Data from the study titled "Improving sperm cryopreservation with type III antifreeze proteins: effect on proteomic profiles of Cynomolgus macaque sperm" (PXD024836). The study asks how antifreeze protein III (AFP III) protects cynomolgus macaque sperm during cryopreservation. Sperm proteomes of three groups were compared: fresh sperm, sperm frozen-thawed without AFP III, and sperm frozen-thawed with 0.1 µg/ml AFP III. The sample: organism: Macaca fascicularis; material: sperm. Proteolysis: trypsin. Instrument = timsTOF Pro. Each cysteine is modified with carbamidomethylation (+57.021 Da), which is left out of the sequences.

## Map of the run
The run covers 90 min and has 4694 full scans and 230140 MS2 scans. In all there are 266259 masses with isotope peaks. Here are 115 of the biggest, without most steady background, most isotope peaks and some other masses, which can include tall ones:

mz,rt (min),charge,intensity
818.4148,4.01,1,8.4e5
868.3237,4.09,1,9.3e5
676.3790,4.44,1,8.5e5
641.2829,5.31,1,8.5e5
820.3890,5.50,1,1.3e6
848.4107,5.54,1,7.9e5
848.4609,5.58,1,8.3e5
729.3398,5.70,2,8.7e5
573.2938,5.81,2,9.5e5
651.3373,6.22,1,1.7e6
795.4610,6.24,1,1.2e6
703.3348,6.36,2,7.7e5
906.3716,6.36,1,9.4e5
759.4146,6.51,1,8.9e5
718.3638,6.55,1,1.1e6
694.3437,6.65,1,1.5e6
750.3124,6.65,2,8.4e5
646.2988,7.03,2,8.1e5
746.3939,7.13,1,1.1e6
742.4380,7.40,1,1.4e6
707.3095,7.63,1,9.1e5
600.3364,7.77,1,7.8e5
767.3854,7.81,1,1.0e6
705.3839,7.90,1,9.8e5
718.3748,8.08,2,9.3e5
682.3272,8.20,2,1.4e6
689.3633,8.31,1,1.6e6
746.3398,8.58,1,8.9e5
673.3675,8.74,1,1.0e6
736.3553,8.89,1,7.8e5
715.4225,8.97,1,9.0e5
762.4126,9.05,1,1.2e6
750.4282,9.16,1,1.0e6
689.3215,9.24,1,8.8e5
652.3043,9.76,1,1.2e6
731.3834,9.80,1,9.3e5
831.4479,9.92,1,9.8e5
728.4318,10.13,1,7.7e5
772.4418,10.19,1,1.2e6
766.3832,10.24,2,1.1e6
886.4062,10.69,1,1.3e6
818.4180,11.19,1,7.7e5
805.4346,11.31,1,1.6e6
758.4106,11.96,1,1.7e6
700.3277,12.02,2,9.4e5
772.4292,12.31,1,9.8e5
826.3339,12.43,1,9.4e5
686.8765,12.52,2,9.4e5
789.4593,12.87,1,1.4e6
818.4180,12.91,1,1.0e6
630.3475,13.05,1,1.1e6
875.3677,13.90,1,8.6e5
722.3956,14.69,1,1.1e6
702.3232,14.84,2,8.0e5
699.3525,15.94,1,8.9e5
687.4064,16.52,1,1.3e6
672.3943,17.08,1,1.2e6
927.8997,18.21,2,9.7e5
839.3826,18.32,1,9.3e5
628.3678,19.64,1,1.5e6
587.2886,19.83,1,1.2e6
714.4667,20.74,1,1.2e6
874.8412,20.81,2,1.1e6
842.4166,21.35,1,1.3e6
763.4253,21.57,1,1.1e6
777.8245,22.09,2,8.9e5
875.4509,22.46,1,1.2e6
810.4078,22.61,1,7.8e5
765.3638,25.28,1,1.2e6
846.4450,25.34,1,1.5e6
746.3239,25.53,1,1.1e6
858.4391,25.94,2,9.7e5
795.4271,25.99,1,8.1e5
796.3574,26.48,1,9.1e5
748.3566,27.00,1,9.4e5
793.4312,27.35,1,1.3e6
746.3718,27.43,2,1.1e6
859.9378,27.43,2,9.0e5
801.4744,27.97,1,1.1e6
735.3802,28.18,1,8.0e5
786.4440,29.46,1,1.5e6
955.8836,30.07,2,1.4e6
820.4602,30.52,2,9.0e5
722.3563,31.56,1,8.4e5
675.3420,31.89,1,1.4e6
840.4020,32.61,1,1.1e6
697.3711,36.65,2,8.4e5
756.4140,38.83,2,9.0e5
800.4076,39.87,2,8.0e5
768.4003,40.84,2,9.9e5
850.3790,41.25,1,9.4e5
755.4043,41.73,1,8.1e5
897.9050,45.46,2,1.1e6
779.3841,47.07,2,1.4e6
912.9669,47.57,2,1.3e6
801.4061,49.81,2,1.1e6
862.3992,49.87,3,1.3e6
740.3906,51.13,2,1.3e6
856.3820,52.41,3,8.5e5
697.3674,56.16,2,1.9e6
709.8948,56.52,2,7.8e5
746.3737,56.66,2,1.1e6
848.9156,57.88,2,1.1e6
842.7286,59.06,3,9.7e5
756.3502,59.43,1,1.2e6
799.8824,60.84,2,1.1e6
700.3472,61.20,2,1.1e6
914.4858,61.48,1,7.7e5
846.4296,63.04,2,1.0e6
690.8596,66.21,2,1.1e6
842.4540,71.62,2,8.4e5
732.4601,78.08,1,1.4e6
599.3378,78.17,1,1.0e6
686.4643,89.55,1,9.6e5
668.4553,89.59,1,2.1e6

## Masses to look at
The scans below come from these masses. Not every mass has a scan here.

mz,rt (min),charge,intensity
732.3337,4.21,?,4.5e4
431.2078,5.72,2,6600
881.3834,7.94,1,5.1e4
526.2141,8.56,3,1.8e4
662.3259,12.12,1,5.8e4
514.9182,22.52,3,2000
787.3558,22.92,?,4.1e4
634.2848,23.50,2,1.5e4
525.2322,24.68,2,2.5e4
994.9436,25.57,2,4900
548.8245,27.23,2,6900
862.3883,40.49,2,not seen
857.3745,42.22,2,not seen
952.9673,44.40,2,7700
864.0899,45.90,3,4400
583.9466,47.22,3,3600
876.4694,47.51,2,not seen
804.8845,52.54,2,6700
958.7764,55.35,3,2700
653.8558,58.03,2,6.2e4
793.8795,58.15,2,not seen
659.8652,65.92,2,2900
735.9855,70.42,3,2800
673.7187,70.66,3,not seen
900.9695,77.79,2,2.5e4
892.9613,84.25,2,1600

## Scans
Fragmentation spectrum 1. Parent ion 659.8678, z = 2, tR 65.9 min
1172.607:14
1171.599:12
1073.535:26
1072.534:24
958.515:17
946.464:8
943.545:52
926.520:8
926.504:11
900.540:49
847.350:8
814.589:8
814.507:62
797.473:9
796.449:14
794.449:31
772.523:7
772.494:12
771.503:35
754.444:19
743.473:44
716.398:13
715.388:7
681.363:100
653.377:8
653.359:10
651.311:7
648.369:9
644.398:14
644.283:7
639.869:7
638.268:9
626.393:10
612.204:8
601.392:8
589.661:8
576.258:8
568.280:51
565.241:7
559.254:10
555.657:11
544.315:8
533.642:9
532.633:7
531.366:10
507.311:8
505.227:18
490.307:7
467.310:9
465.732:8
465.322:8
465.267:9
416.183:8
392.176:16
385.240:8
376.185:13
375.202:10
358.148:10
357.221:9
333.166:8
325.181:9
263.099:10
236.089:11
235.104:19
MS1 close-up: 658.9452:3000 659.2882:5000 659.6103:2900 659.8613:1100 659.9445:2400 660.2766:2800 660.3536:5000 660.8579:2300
Fragment annotation:
y5: 644.398
y6 +V: 743.473
y7 +A: 814.507
y8 +E: 943.545
b2 +DF: 263.099
b3 +L: 376.185
b4 +E: 505.227
b5 +A: 576.258
b10: 1172.607
y7-NH3: 797.473
y8-NH3: 926.520
a2: 235.104
Match: DFLEAVNK[Carbamyl]VIK (confidence 75%); else DFLEAVNKVIK[Carbamyl] (confidence 10%)

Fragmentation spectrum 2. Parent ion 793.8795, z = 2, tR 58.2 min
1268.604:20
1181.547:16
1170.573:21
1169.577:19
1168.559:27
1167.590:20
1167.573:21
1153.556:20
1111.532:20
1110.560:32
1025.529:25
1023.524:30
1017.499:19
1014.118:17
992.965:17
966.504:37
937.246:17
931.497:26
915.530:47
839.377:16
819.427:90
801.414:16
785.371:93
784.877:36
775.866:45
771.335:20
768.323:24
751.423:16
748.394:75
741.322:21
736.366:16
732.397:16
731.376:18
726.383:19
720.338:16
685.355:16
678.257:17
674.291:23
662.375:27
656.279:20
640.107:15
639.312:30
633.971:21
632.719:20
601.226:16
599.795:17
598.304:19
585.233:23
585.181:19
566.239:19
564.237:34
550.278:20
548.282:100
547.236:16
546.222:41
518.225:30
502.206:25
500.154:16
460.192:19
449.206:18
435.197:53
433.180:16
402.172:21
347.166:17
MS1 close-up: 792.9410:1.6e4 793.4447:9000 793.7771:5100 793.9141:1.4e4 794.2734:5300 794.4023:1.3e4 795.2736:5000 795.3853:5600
Fragment annotation:
y3 +MER: 435.197
y4 +L: 548.282
y6 +SL: 748.394
y7 +A: 819.427
y8 +F: 966.504
y9 +G: 1023.524
y10 +S: 1110.560
y11 +G: 1167.590
y12 +T: 1268.604
y15 2+ +GGG: 720.338
b7: 564.237
b9 +GF: 768.323
b10 +A: 839.377
y6-NH3: 731.376
y7-H2O: 801.414
b5-H2O: 402.172
b7-H2O: 546.222
parent-H2O 2+: 784.877
parent-NH3 2+: 785.371
Match: FGGGTGSGFASLLMER (confidence 99%)

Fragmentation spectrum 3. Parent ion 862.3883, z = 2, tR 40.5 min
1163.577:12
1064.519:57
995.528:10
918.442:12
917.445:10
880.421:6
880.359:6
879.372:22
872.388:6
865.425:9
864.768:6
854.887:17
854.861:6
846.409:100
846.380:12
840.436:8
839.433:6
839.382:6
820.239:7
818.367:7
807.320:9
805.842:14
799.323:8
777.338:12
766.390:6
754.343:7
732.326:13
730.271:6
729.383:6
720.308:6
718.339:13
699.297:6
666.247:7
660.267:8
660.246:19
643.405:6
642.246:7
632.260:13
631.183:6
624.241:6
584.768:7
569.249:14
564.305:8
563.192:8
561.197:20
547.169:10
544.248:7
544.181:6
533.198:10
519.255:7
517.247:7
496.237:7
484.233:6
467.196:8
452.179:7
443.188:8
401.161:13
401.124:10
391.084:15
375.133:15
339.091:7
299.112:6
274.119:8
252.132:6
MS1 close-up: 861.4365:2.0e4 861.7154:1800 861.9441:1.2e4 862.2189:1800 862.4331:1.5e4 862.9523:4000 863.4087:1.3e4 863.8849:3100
Fragment annotation:
y8: 846.409
y9 +A: 917.445
y10 +F: 1064.519
y11 +V: 1163.577
y14 2+ +DN[Deamidated]C: 777.338
y15 2+ +G: 805.842
b4: 401.161
b5 +C: 561.197
b6 +V: 660.267
b7 +F: 807.320
y7-NH3: 732.326
b6-H2O: 642.246
a5: 533.198
a6: 632.260
DN[Deamidated]C internal: 391.084
PADVT internal: 484.233
y9 13C: 918.442
Match: LGDN[Deamidated]CVFAPADVTSEK (confidence 85%)

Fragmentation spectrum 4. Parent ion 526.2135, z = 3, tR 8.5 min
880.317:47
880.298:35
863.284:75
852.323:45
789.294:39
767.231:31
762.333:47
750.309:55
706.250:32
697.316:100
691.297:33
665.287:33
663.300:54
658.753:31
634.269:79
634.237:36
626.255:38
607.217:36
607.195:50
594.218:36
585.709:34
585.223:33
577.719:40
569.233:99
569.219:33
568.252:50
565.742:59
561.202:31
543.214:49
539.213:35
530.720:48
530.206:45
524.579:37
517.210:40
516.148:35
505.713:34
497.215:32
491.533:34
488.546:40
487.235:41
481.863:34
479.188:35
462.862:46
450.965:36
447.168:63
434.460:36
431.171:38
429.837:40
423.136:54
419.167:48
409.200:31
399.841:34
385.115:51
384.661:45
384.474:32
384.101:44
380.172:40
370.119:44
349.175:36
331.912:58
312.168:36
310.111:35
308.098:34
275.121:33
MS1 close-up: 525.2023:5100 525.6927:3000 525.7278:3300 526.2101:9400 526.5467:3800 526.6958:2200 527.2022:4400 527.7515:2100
Fragment annotation:
y3 +FDK: 409.200
y4 +C: 569.233
y5 +K: 697.316
y5 2+: 349.175
y8 2+ +CCL: 565.742
y9 2+ +H: 634.269
b3 +DGH: 310.111
b4 +H: 447.168
b5 +C: 607.195
b6 +C: 767.231
b7 +L: 880.317
Match: DGHHCCLKCFDK (confidence 99%)

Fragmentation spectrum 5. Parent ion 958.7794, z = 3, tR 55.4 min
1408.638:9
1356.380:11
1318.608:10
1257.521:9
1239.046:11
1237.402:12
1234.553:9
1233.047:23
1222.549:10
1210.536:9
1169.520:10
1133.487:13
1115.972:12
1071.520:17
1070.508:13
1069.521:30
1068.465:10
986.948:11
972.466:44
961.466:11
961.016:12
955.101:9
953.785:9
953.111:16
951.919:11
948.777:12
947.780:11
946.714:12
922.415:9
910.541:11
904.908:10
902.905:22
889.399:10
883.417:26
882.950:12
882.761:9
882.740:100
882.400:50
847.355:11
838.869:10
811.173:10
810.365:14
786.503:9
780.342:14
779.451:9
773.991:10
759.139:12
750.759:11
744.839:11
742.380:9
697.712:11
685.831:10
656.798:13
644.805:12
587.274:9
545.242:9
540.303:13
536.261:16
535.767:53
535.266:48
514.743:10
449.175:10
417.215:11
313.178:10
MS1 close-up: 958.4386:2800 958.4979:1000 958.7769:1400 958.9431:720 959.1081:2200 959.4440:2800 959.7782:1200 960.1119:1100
Fragment annotation:
y3 +QNR: 417.215
y8: 972.466
y9 +P: 1069.521
y9 2+: 535.266
y20 2+: 1210.536
b15 2+: 902.905
y9 2+ 13C: 535.767
Match: IDPQTGEIYHTTFDWPPESEIQNR via the M+1 peak (confidence 60%)

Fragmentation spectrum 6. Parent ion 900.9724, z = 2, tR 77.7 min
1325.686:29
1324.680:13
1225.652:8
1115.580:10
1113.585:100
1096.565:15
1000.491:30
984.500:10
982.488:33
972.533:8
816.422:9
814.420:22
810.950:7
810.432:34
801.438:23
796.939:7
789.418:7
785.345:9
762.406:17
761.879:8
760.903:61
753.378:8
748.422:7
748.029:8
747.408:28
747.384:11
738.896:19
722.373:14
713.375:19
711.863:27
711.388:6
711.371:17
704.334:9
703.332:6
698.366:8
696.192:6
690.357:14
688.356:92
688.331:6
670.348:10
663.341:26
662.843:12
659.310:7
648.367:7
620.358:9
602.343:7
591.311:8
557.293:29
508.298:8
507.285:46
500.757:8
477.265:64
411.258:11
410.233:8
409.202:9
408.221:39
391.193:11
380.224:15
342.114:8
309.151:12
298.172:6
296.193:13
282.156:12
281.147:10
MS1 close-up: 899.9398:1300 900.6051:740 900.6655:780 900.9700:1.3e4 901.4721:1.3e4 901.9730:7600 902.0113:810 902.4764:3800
Fragment annotation:
y2 +VY: 281.147
y4 +PV: 477.265
y5 +N: 591.311
y6 +P: 688.356
y7 +L: 801.438
b3 +TPV: 298.172
b4 +L: 411.258
b7 +SSQ: 713.375
b8 +T: 814.420
b9 +W: 1000.491
b10 +L: 1113.585
b12 +PN: 1324.680
b9-H2O: 982.488
b10-NH3: 1096.565
PVV internal: 296.193
PNP internal: 309.151
PNPV internal: 408.221
NPVV internal: 410.233
PNPVV internal: 507.285
Match: TPVLSSQTWLPNPVVY (confidence 98%)

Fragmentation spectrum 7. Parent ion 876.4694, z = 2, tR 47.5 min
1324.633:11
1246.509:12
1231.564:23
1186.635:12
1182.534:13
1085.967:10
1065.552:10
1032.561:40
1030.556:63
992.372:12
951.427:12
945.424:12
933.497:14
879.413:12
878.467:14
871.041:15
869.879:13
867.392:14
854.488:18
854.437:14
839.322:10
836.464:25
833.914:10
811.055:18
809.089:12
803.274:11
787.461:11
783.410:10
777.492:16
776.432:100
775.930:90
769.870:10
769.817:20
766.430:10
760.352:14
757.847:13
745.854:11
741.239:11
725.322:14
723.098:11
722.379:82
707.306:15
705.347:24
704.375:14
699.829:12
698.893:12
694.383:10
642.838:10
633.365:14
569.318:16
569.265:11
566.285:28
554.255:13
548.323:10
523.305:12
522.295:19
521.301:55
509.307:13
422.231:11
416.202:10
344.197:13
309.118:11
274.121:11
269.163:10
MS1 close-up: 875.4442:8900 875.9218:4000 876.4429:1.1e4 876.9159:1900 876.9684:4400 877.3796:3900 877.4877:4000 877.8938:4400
Fragment annotation:
y2 +LH: 269.163
y7: 836.464
y8 +P: 933.497
y9 +P: 1030.556
y11 +GV: 1186.635
y15 2+: 775.930
b6: 566.285
b8 +GV: 722.379
b8-H2O: 704.375
b8-NH3: 705.347
a8: 694.383
PPGLGV internal: 521.301
y15 2+ 13C: 776.432
Match: SNPPGLGVPPPQTLQLH (confidence 90%)

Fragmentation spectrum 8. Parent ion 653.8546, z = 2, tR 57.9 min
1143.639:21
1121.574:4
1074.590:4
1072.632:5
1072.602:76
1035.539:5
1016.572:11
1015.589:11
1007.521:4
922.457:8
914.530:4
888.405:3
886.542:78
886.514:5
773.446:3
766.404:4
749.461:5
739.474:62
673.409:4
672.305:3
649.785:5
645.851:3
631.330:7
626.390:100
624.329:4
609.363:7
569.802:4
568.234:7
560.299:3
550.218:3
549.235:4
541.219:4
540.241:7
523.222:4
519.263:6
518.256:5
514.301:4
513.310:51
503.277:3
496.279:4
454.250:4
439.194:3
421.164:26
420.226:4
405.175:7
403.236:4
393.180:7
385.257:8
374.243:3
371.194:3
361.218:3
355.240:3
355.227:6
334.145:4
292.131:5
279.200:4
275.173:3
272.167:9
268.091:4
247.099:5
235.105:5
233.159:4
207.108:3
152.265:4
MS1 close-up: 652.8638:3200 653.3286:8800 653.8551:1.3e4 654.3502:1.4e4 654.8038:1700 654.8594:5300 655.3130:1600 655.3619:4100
Fragment annotation:
y2 +PR: 272.167
y4 +QI: 513.310
y5 +L: 626.390
y6 +L: 739.474
y7 +F: 886.542
y8 +E: 1015.589
y9 +G: 1072.602
y10 +A: 1143.639
b2 +YA: 235.105
b4 +GE: 421.164
b5 +F: 568.234
b8 +LLQ: 922.457
b9 +I: 1035.539
y4-NH3: 496.279
y5-NH3: 609.363
b5-H2O: 550.218
a2: 207.108
a5: 540.241
LLQ internal: 355.227
FLL internal: 374.243
AGEF internal: 405.175
Match: YAGEFLLQIPR (confidence 99%)

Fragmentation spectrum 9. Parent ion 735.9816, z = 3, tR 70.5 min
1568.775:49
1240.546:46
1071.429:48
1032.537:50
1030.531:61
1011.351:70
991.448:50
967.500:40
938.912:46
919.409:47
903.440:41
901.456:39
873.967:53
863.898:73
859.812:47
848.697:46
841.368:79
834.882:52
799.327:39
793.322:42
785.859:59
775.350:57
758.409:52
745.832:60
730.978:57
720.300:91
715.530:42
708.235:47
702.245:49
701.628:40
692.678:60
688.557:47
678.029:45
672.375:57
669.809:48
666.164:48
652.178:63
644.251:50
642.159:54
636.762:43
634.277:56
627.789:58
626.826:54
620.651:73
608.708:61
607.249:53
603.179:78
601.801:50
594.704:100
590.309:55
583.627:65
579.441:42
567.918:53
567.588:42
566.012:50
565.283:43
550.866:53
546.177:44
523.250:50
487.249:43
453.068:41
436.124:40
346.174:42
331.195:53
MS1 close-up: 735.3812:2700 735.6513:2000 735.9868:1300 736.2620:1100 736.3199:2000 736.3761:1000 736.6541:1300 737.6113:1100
Fragment annotation: none made
Match: none found

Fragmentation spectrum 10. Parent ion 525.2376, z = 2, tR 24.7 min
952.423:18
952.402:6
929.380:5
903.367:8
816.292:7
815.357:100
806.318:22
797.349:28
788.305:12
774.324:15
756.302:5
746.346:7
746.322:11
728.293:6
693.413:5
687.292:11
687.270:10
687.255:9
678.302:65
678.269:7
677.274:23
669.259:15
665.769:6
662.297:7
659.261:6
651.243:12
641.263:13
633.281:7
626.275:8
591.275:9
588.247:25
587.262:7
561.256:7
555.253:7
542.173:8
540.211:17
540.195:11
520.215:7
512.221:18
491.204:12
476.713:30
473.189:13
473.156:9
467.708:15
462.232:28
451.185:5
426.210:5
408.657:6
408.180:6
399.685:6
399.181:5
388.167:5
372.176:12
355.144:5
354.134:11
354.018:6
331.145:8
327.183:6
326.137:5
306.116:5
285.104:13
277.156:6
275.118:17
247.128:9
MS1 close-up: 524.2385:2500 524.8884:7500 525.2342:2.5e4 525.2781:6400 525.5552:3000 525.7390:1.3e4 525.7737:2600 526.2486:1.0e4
Fragment annotation:
y3 +WEK: 462.232
y4 +E: 591.275
y5 +S: 678.302
y6 +H: 815.357
y6 2+: 408.180
y7 +H: 952.423
y7 2+: 476.713
b3 +PHH: 372.176
b5 +SE: 588.247
b6 +W: 774.324
b7 +E: 903.367
y5-NH3 2+: 331.145
y6-H2O: 797.349
y6-H2O 2+: 399.181
y7-H2O 2+: 467.708
Match: PHHSEWEK (confidence 99%)

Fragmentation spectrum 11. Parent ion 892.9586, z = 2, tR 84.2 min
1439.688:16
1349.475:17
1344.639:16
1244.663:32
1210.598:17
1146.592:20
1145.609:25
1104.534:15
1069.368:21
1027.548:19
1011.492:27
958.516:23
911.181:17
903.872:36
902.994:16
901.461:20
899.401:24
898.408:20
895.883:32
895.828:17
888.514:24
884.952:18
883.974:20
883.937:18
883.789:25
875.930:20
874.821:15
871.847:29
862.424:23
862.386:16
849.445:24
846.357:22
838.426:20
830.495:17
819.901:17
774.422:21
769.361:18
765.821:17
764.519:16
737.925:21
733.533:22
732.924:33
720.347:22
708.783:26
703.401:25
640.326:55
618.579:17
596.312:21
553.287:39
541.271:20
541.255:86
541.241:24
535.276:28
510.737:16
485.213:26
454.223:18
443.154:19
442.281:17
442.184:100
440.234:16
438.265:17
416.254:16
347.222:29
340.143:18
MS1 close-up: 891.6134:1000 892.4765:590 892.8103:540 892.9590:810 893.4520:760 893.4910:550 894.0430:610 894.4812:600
Fragment annotation:
y3 +LSK: 347.222
y6 +QDI: 703.401
y7 +A: 774.422
y10 +EEL: 1145.609
y11 +V: 1244.663
y15 2+: 849.445
b4: 442.184
b5 +V: 541.255
b6 +V: 640.326
b7 +E: 769.361
b8 +E: 898.408
b9 +L: 1011.492
b11 +AQ: 1210.598
parent-H2O 2+: 883.974
PQEV internal: 454.223
Match: SPQEVVEELAQDILSK (confidence 99%)

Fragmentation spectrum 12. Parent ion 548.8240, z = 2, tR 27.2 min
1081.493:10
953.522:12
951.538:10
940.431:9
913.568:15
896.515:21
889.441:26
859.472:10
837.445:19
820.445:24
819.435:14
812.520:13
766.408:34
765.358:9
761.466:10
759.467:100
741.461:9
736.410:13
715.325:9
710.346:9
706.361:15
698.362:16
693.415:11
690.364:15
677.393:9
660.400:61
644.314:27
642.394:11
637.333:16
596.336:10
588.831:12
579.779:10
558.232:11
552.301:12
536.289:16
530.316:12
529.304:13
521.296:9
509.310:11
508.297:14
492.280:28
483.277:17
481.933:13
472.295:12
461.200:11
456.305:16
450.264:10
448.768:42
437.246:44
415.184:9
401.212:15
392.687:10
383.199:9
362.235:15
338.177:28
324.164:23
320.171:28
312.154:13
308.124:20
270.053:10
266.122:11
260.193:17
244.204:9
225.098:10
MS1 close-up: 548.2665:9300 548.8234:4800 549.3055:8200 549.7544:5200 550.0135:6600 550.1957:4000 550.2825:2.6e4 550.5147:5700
Fragment annotation:
y2 +LK: 260.193
y5 +IWT: 660.400
y6 +V: 759.467
y7 +H: 896.515
y7 2+: 448.768
y8 2+ +S: 492.280
b3 +ISH: 338.177
b4 +V: 437.246
b6 +IW: 736.410
b7 +T: 837.445
y4-H2O: 529.304
y5-H2O: 642.394
y6-H2O: 741.461
y8-H2O 2+: 483.277
b3-H2O: 320.171
b7-H2O: 819.435
SHV internal: 324.164
IWT internal: 401.212
HVIW internal: 536.289
Match: ISHVIWTLK (confidence 99%)

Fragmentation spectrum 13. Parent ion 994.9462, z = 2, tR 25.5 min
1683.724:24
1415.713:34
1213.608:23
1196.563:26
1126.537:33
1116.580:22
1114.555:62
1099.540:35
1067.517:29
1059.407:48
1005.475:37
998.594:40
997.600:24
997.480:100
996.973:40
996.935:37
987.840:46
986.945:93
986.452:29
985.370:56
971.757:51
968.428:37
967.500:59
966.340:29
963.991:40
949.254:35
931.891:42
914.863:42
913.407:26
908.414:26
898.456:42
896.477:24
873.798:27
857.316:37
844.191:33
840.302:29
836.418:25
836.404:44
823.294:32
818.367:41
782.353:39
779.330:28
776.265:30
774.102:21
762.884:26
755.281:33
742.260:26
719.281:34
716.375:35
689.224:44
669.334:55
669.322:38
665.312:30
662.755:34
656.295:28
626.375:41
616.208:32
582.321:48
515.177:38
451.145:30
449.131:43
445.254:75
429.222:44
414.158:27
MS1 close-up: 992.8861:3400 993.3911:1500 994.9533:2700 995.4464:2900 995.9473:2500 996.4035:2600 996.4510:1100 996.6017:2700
Fragment annotation:
y4: 445.254
y5 +H: 582.321
y6 +S: 669.334
y8 +VQ: 896.477
y9 +A: 967.500
y10 +F: 1114.555
y16 2+: 836.418
b7: 689.224
b8 +S: 776.265
y15-H2O 2+: 762.884
b9-H2O: 857.316
b17-NH3: 1683.724
parent-NH3 2+: 986.452
Match: SDDEQGGSVFAVQSHGVNR (confidence 99%)

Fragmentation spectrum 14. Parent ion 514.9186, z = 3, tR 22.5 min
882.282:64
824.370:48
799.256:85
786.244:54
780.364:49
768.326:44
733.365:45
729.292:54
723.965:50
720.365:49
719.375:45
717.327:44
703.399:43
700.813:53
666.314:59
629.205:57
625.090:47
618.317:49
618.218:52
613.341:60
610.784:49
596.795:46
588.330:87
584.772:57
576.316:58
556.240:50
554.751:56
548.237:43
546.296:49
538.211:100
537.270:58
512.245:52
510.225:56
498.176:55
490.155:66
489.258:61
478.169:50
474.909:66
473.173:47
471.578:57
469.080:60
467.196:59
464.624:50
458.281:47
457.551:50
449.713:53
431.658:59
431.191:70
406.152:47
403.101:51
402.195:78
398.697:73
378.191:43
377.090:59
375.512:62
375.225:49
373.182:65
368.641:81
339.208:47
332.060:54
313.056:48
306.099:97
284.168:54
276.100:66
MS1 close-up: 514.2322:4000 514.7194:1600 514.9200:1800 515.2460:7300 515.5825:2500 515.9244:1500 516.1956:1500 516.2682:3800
Fragment annotation:
y3 +LDK: 375.225
y4 +N: 489.258
y5 +V: 588.330
y6 +M: 719.375
b4: 402.195
b8: 824.370
b11 2+ +MVN: 584.772
Match: SAKDIDGHMVNLDK (confidence 65%)

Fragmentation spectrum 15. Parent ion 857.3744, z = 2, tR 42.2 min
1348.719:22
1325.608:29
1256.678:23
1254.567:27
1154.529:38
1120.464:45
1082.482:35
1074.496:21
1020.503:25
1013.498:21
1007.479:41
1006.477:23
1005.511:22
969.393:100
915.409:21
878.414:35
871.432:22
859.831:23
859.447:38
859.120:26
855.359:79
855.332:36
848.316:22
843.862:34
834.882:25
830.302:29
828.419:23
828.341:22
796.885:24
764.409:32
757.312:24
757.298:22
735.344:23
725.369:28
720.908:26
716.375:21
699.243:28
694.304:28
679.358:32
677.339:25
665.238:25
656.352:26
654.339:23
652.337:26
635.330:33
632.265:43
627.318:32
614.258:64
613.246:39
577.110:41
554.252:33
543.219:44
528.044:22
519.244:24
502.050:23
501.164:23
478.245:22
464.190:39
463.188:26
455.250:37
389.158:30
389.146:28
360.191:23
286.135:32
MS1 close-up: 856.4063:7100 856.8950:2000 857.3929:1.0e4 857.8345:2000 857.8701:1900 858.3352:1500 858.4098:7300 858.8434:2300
Fragment annotation:
y3 +CER: 464.190
y6 +YDL: 855.359
y7 +N: 969.393
y8 +L: 1082.482
y10 +TA: 1254.567
y11 +A: 1325.608
b3 +CLD: 389.146
b6 +ATA: 632.265
b5-H2O: 543.219
b6-H2O: 614.258
Match: CLDATALNYDLCER (confidence 90%)

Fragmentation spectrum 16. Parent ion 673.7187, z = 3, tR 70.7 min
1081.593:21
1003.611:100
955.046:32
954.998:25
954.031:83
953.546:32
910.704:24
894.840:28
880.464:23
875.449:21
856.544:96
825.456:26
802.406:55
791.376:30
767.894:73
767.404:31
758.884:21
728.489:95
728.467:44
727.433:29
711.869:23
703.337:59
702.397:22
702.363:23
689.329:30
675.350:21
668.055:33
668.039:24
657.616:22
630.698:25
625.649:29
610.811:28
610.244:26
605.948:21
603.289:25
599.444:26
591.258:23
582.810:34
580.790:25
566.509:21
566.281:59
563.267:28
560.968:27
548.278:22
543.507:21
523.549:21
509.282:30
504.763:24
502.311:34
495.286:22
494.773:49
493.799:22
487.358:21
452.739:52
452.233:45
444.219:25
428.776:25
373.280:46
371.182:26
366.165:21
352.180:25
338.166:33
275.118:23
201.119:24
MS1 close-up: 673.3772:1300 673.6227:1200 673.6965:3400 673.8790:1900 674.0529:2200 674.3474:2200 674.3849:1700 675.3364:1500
Fragment annotation:
y3 +LLK: 373.280
y5 +IL: 599.444
y6 +E: 728.489
y7 +Q: 856.544
y7 2+: 428.776
y8 +F: 1003.611
y8 2+: 502.311
y12 2+: 727.433
y16 2+: 953.546
b2 +LS: 201.119
b5 +DLH: 566.281
b6 +H: 703.337
b6 2+: 352.180
b7 +V: 802.406
b8 2+ +T: 452.233
b13 2+: 767.404
y8-NH3 2+: 493.799
b5-H2O: 548.278
b12-NH3 2+: 702.363
b13-NH3 2+: 758.884
a6: 675.350
parent-NH3 3+: 668.055
b8 2+ 13C: 452.739
Match: LSDLHHVTLFQEILLLK (confidence 99%)

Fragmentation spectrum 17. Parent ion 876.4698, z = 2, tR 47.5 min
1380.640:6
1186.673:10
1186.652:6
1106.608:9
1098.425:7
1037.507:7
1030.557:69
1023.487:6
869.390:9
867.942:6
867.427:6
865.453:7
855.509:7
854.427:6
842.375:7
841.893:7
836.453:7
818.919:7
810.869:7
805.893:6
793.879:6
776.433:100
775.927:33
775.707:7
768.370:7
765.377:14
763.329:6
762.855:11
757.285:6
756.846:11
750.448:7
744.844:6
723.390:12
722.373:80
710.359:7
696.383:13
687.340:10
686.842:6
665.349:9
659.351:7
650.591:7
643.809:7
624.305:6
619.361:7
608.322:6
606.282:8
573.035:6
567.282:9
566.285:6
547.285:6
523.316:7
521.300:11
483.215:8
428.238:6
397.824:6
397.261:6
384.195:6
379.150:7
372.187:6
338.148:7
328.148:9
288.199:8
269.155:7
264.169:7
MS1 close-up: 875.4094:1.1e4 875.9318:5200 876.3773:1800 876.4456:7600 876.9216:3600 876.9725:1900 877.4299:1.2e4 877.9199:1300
The same precursor as scan 7 and at about the same time. The peaks in common include scan 7's b6, b8, y2, y7, y9, y11 and y15 2+.
Fragment annotation:
y2 +LH: 269.155
y7: 836.453
y9 +PP: 1030.557
y11 +GV: 1186.652
y15 2+: 775.927
b6: 566.285
b8 +GV: 722.373
b7-NH3: 606.282
parent-NH3 2+: 867.942
PPGLGV internal: 521.300
PPQTLQ internal: 665.349
Match: SNPPGLGVPPPQTLQLH (confidence 70%)

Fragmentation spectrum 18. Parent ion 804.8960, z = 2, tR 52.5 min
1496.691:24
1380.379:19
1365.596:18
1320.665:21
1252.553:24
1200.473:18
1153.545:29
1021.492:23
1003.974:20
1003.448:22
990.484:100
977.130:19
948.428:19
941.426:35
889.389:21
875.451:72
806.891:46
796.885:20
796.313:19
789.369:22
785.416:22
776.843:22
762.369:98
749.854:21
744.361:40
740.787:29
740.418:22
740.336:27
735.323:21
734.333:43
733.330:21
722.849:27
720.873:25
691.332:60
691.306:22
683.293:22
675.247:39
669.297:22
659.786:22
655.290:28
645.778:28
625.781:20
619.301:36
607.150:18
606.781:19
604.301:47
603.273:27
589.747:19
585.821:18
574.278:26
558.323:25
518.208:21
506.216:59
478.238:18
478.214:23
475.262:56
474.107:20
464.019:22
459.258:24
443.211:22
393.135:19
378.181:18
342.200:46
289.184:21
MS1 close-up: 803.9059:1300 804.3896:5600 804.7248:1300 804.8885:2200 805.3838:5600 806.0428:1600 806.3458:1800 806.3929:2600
Fragment annotation:
y3 +AAK: 289.184
y4 +W: 475.262
y5 +E: 604.301
y6 +S: 691.332
y7 +A: 762.369
y8 +L: 875.451
y9 +D: 990.484
y10 +Y: 1153.545
b3 +ILD: 342.200
b5 +NY: 619.301
b6 +D: 734.333
y7-H2O: 744.361
y11-NH3 2+: 625.781
y12-NH3: 1365.596
y12-NH3 2+: 683.293
DNY internal: 393.135
LDNY internal: 506.216
Match: ILDNYDLASEWAAK (confidence 99%)

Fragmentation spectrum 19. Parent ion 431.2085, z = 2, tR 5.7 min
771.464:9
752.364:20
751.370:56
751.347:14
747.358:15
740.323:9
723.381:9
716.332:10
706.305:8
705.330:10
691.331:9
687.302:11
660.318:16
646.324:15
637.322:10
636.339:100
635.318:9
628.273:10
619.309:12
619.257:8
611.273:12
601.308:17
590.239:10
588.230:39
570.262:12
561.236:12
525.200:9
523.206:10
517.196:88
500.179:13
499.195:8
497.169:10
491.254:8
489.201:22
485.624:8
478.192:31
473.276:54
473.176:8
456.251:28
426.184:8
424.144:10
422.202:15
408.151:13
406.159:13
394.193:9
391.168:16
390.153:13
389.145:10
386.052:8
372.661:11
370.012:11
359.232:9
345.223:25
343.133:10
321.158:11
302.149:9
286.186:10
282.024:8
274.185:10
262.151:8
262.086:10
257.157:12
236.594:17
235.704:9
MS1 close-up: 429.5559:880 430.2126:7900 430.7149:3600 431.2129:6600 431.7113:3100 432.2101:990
Fragment annotation:
y2 +VR: 274.185
y3 +A: 345.223
y4 +Q: 473.276
y5 +Y: 636.339
b3 +QD[Dehydrated]Y: 389.145
b4 +Q: 517.196
b5 +A: 588.230
b6 +V: 687.302
y2-NH3: 257.157
y4-NH3: 456.251
y5-NH3: 619.309
y6-NH3: 716.332
b4-H2O: 499.195
b4-NH3: 500.179
a4: 489.201
parent-H2O 2+: 422.202
Match: QD[Dehydrated]YQAVR (confidence 70%)

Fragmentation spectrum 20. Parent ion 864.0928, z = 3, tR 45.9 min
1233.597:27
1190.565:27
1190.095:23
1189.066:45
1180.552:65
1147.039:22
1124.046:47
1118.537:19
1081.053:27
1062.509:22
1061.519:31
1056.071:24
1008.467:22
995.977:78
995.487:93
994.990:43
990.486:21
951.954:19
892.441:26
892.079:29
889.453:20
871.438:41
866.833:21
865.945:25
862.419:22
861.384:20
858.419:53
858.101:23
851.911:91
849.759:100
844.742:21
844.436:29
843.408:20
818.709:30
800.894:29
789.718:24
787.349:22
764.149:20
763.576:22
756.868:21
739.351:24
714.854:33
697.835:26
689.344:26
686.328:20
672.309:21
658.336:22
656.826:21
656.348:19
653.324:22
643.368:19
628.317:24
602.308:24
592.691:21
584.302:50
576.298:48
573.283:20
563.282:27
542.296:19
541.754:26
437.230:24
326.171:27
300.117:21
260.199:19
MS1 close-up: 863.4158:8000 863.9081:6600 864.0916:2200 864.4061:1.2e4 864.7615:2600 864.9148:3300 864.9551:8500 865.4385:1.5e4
Fragment annotation:
y2 +LK: 260.199
y9: 990.486
y10 +A: 1061.519
y12 +AT: 1233.597
y19 2+: 994.990
y21 2+ +SK[Carbamyl]: 1124.046
b5: 602.308
b6 +S: 689.344
b8 +TV: 889.453
b13 2+: 714.854
b15 2+ +TA: 800.894
b16 2+ +D: 858.419
y17-NH3 2+: 892.441
b3-H2O: 326.171
b5-H2O: 584.302
b6-NH3: 672.309
b8-H2O: 871.438
b14-NH3 2+: 756.868
parent-H2O 3+: 858.101
y19 2+ 13C: 995.487
Match: LTESK[Carbamyl]STVPHAYATADCDLGAVLK (confidence 35%); else [Carbamyl]-LTESKSTVPHAYATADCDLGAVLK (confidence 5%)

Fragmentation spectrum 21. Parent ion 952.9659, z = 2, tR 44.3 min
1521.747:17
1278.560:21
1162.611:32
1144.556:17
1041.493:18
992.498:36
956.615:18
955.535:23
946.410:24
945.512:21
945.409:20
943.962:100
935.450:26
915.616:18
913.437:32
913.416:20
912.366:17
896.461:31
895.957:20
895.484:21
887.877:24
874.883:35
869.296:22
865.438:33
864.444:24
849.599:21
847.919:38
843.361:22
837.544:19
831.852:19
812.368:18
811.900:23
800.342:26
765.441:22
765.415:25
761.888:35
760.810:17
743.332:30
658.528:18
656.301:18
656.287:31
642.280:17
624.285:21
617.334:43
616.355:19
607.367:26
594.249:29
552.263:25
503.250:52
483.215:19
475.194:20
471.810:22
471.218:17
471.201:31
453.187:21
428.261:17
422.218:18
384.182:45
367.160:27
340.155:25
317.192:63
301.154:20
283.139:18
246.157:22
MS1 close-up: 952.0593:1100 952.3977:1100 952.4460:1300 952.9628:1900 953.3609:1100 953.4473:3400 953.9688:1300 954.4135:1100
Fragment annotation:
y2 +AR: 246.157
y3 +A: 317.192
y5 +GE: 503.250
y8 +TFI: 864.444
y9 +Q: 992.498
y11 +GL: 1162.611
y15: 1521.747
y16 2+ +T: 811.900
y18 2+ +PA: 895.957
b3 +NPA: 283.139
b4 +T: 384.182
b5 +S: 471.218
b7 +GQ: 656.301
b8 +S: 743.332
b9 +G: 800.342
b10 +L: 913.437
b11 +Q: 1041.493
b4-NH3: 367.160
parent-H2O 2+: 943.962
y18 2+ 13C: 896.461
Match: NPATSGQSGLQTFIGEAAR (confidence 99%)

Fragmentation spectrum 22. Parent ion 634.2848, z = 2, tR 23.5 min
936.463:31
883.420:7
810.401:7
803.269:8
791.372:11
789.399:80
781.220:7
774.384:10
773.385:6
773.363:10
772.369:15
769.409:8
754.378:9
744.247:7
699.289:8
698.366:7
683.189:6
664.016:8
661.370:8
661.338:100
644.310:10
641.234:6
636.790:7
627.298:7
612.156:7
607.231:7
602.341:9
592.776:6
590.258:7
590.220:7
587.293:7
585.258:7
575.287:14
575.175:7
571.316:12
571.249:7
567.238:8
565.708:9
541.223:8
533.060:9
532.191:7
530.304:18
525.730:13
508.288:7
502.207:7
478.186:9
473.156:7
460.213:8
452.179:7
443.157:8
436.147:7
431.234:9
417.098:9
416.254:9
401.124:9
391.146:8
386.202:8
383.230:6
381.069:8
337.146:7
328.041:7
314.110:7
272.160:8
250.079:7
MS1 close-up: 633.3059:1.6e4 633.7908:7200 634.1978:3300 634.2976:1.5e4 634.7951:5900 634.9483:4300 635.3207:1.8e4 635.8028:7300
Fragment annotation:
y3 +QLR: 416.254
y4 +N: 530.304
y5 +M: 661.338
y6 +Q: 789.399
y7 +F: 936.463
b5: 607.231
y5-NH3: 644.310
y6-NH3: 772.369
SDFQ internal: 478.186
QMNQ internal: 502.207
Match: ESDFQMNQLR (confidence 99%)

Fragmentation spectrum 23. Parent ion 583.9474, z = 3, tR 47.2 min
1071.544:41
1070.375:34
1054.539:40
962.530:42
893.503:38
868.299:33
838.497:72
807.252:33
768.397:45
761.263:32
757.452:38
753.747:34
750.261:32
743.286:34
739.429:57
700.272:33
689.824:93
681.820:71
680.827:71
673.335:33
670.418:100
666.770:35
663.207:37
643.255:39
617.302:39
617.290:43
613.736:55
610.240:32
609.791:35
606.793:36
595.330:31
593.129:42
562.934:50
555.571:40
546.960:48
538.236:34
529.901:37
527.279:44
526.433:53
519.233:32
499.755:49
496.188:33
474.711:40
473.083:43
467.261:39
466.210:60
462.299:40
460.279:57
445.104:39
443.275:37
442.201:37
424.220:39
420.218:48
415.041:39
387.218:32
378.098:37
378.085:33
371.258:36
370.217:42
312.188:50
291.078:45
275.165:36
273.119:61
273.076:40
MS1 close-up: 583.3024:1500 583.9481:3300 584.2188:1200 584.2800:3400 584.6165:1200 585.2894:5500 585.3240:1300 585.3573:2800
Fragment annotation:
y4: 460.279
y6 +PL: 670.418
y7 +S: 757.452
y10 +CGP: 1071.544
y12 2+ +FC: 689.824
b3 +SQG: 273.119
y7-H2O: 739.429
y7-H2O 2+: 370.217
y9-H2O: 893.503
y10-NH3: 1054.539
y10-H2O 2+: 527.279
y12-H2O 2+: 680.827
PLT internal: 312.188
CCG internal: 378.085
Match: SQGVFCCGPSPLTAIR (confidence 90%)

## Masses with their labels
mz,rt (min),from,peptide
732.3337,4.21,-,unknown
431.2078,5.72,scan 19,QD[Dehydrated]YQAVR (uncertain)
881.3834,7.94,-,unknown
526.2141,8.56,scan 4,DGHHCCLKCFDK
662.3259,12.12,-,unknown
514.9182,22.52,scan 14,SAKDIDGHMVNLDK (uncertain)
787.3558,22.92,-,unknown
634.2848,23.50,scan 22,ESDFQMNQLR
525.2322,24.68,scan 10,PHHSEWEK
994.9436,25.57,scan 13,SDDEQGGSVFAVQSHGVNR
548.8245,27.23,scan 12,ISHVIWTLK
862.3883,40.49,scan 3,LGDN[Deamidated]CVFAPADVTSEK
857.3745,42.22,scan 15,CLDATALNYDLCER
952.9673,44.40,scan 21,NPATSGQSGLQTFIGEAAR
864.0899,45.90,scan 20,LTESK[Carbamyl]STVPHAYATADCDLGAVLK (only a guess)
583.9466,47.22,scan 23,SQGVFCCGPSPLTAIR
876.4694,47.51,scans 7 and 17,SNPPGLGVPPPQTLQLH
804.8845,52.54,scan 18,ILDNYDLASEWAAK
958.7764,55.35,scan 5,IDPQTGEIYHTTFDWPPESEIQNR via the M+1 peak (uncertain)
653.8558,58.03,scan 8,YAGEFLLQIPR
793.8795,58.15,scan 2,FGGGTGSGFASLLMER
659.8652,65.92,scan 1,DFLEAVNK[Carbamyl]VIK (site uncertain)
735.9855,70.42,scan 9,unknown
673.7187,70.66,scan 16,LSDLHHVTLFQEILLLK
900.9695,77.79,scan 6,TPVLSSQTWLPNPVVY
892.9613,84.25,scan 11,SPQEVVEELAQDILSK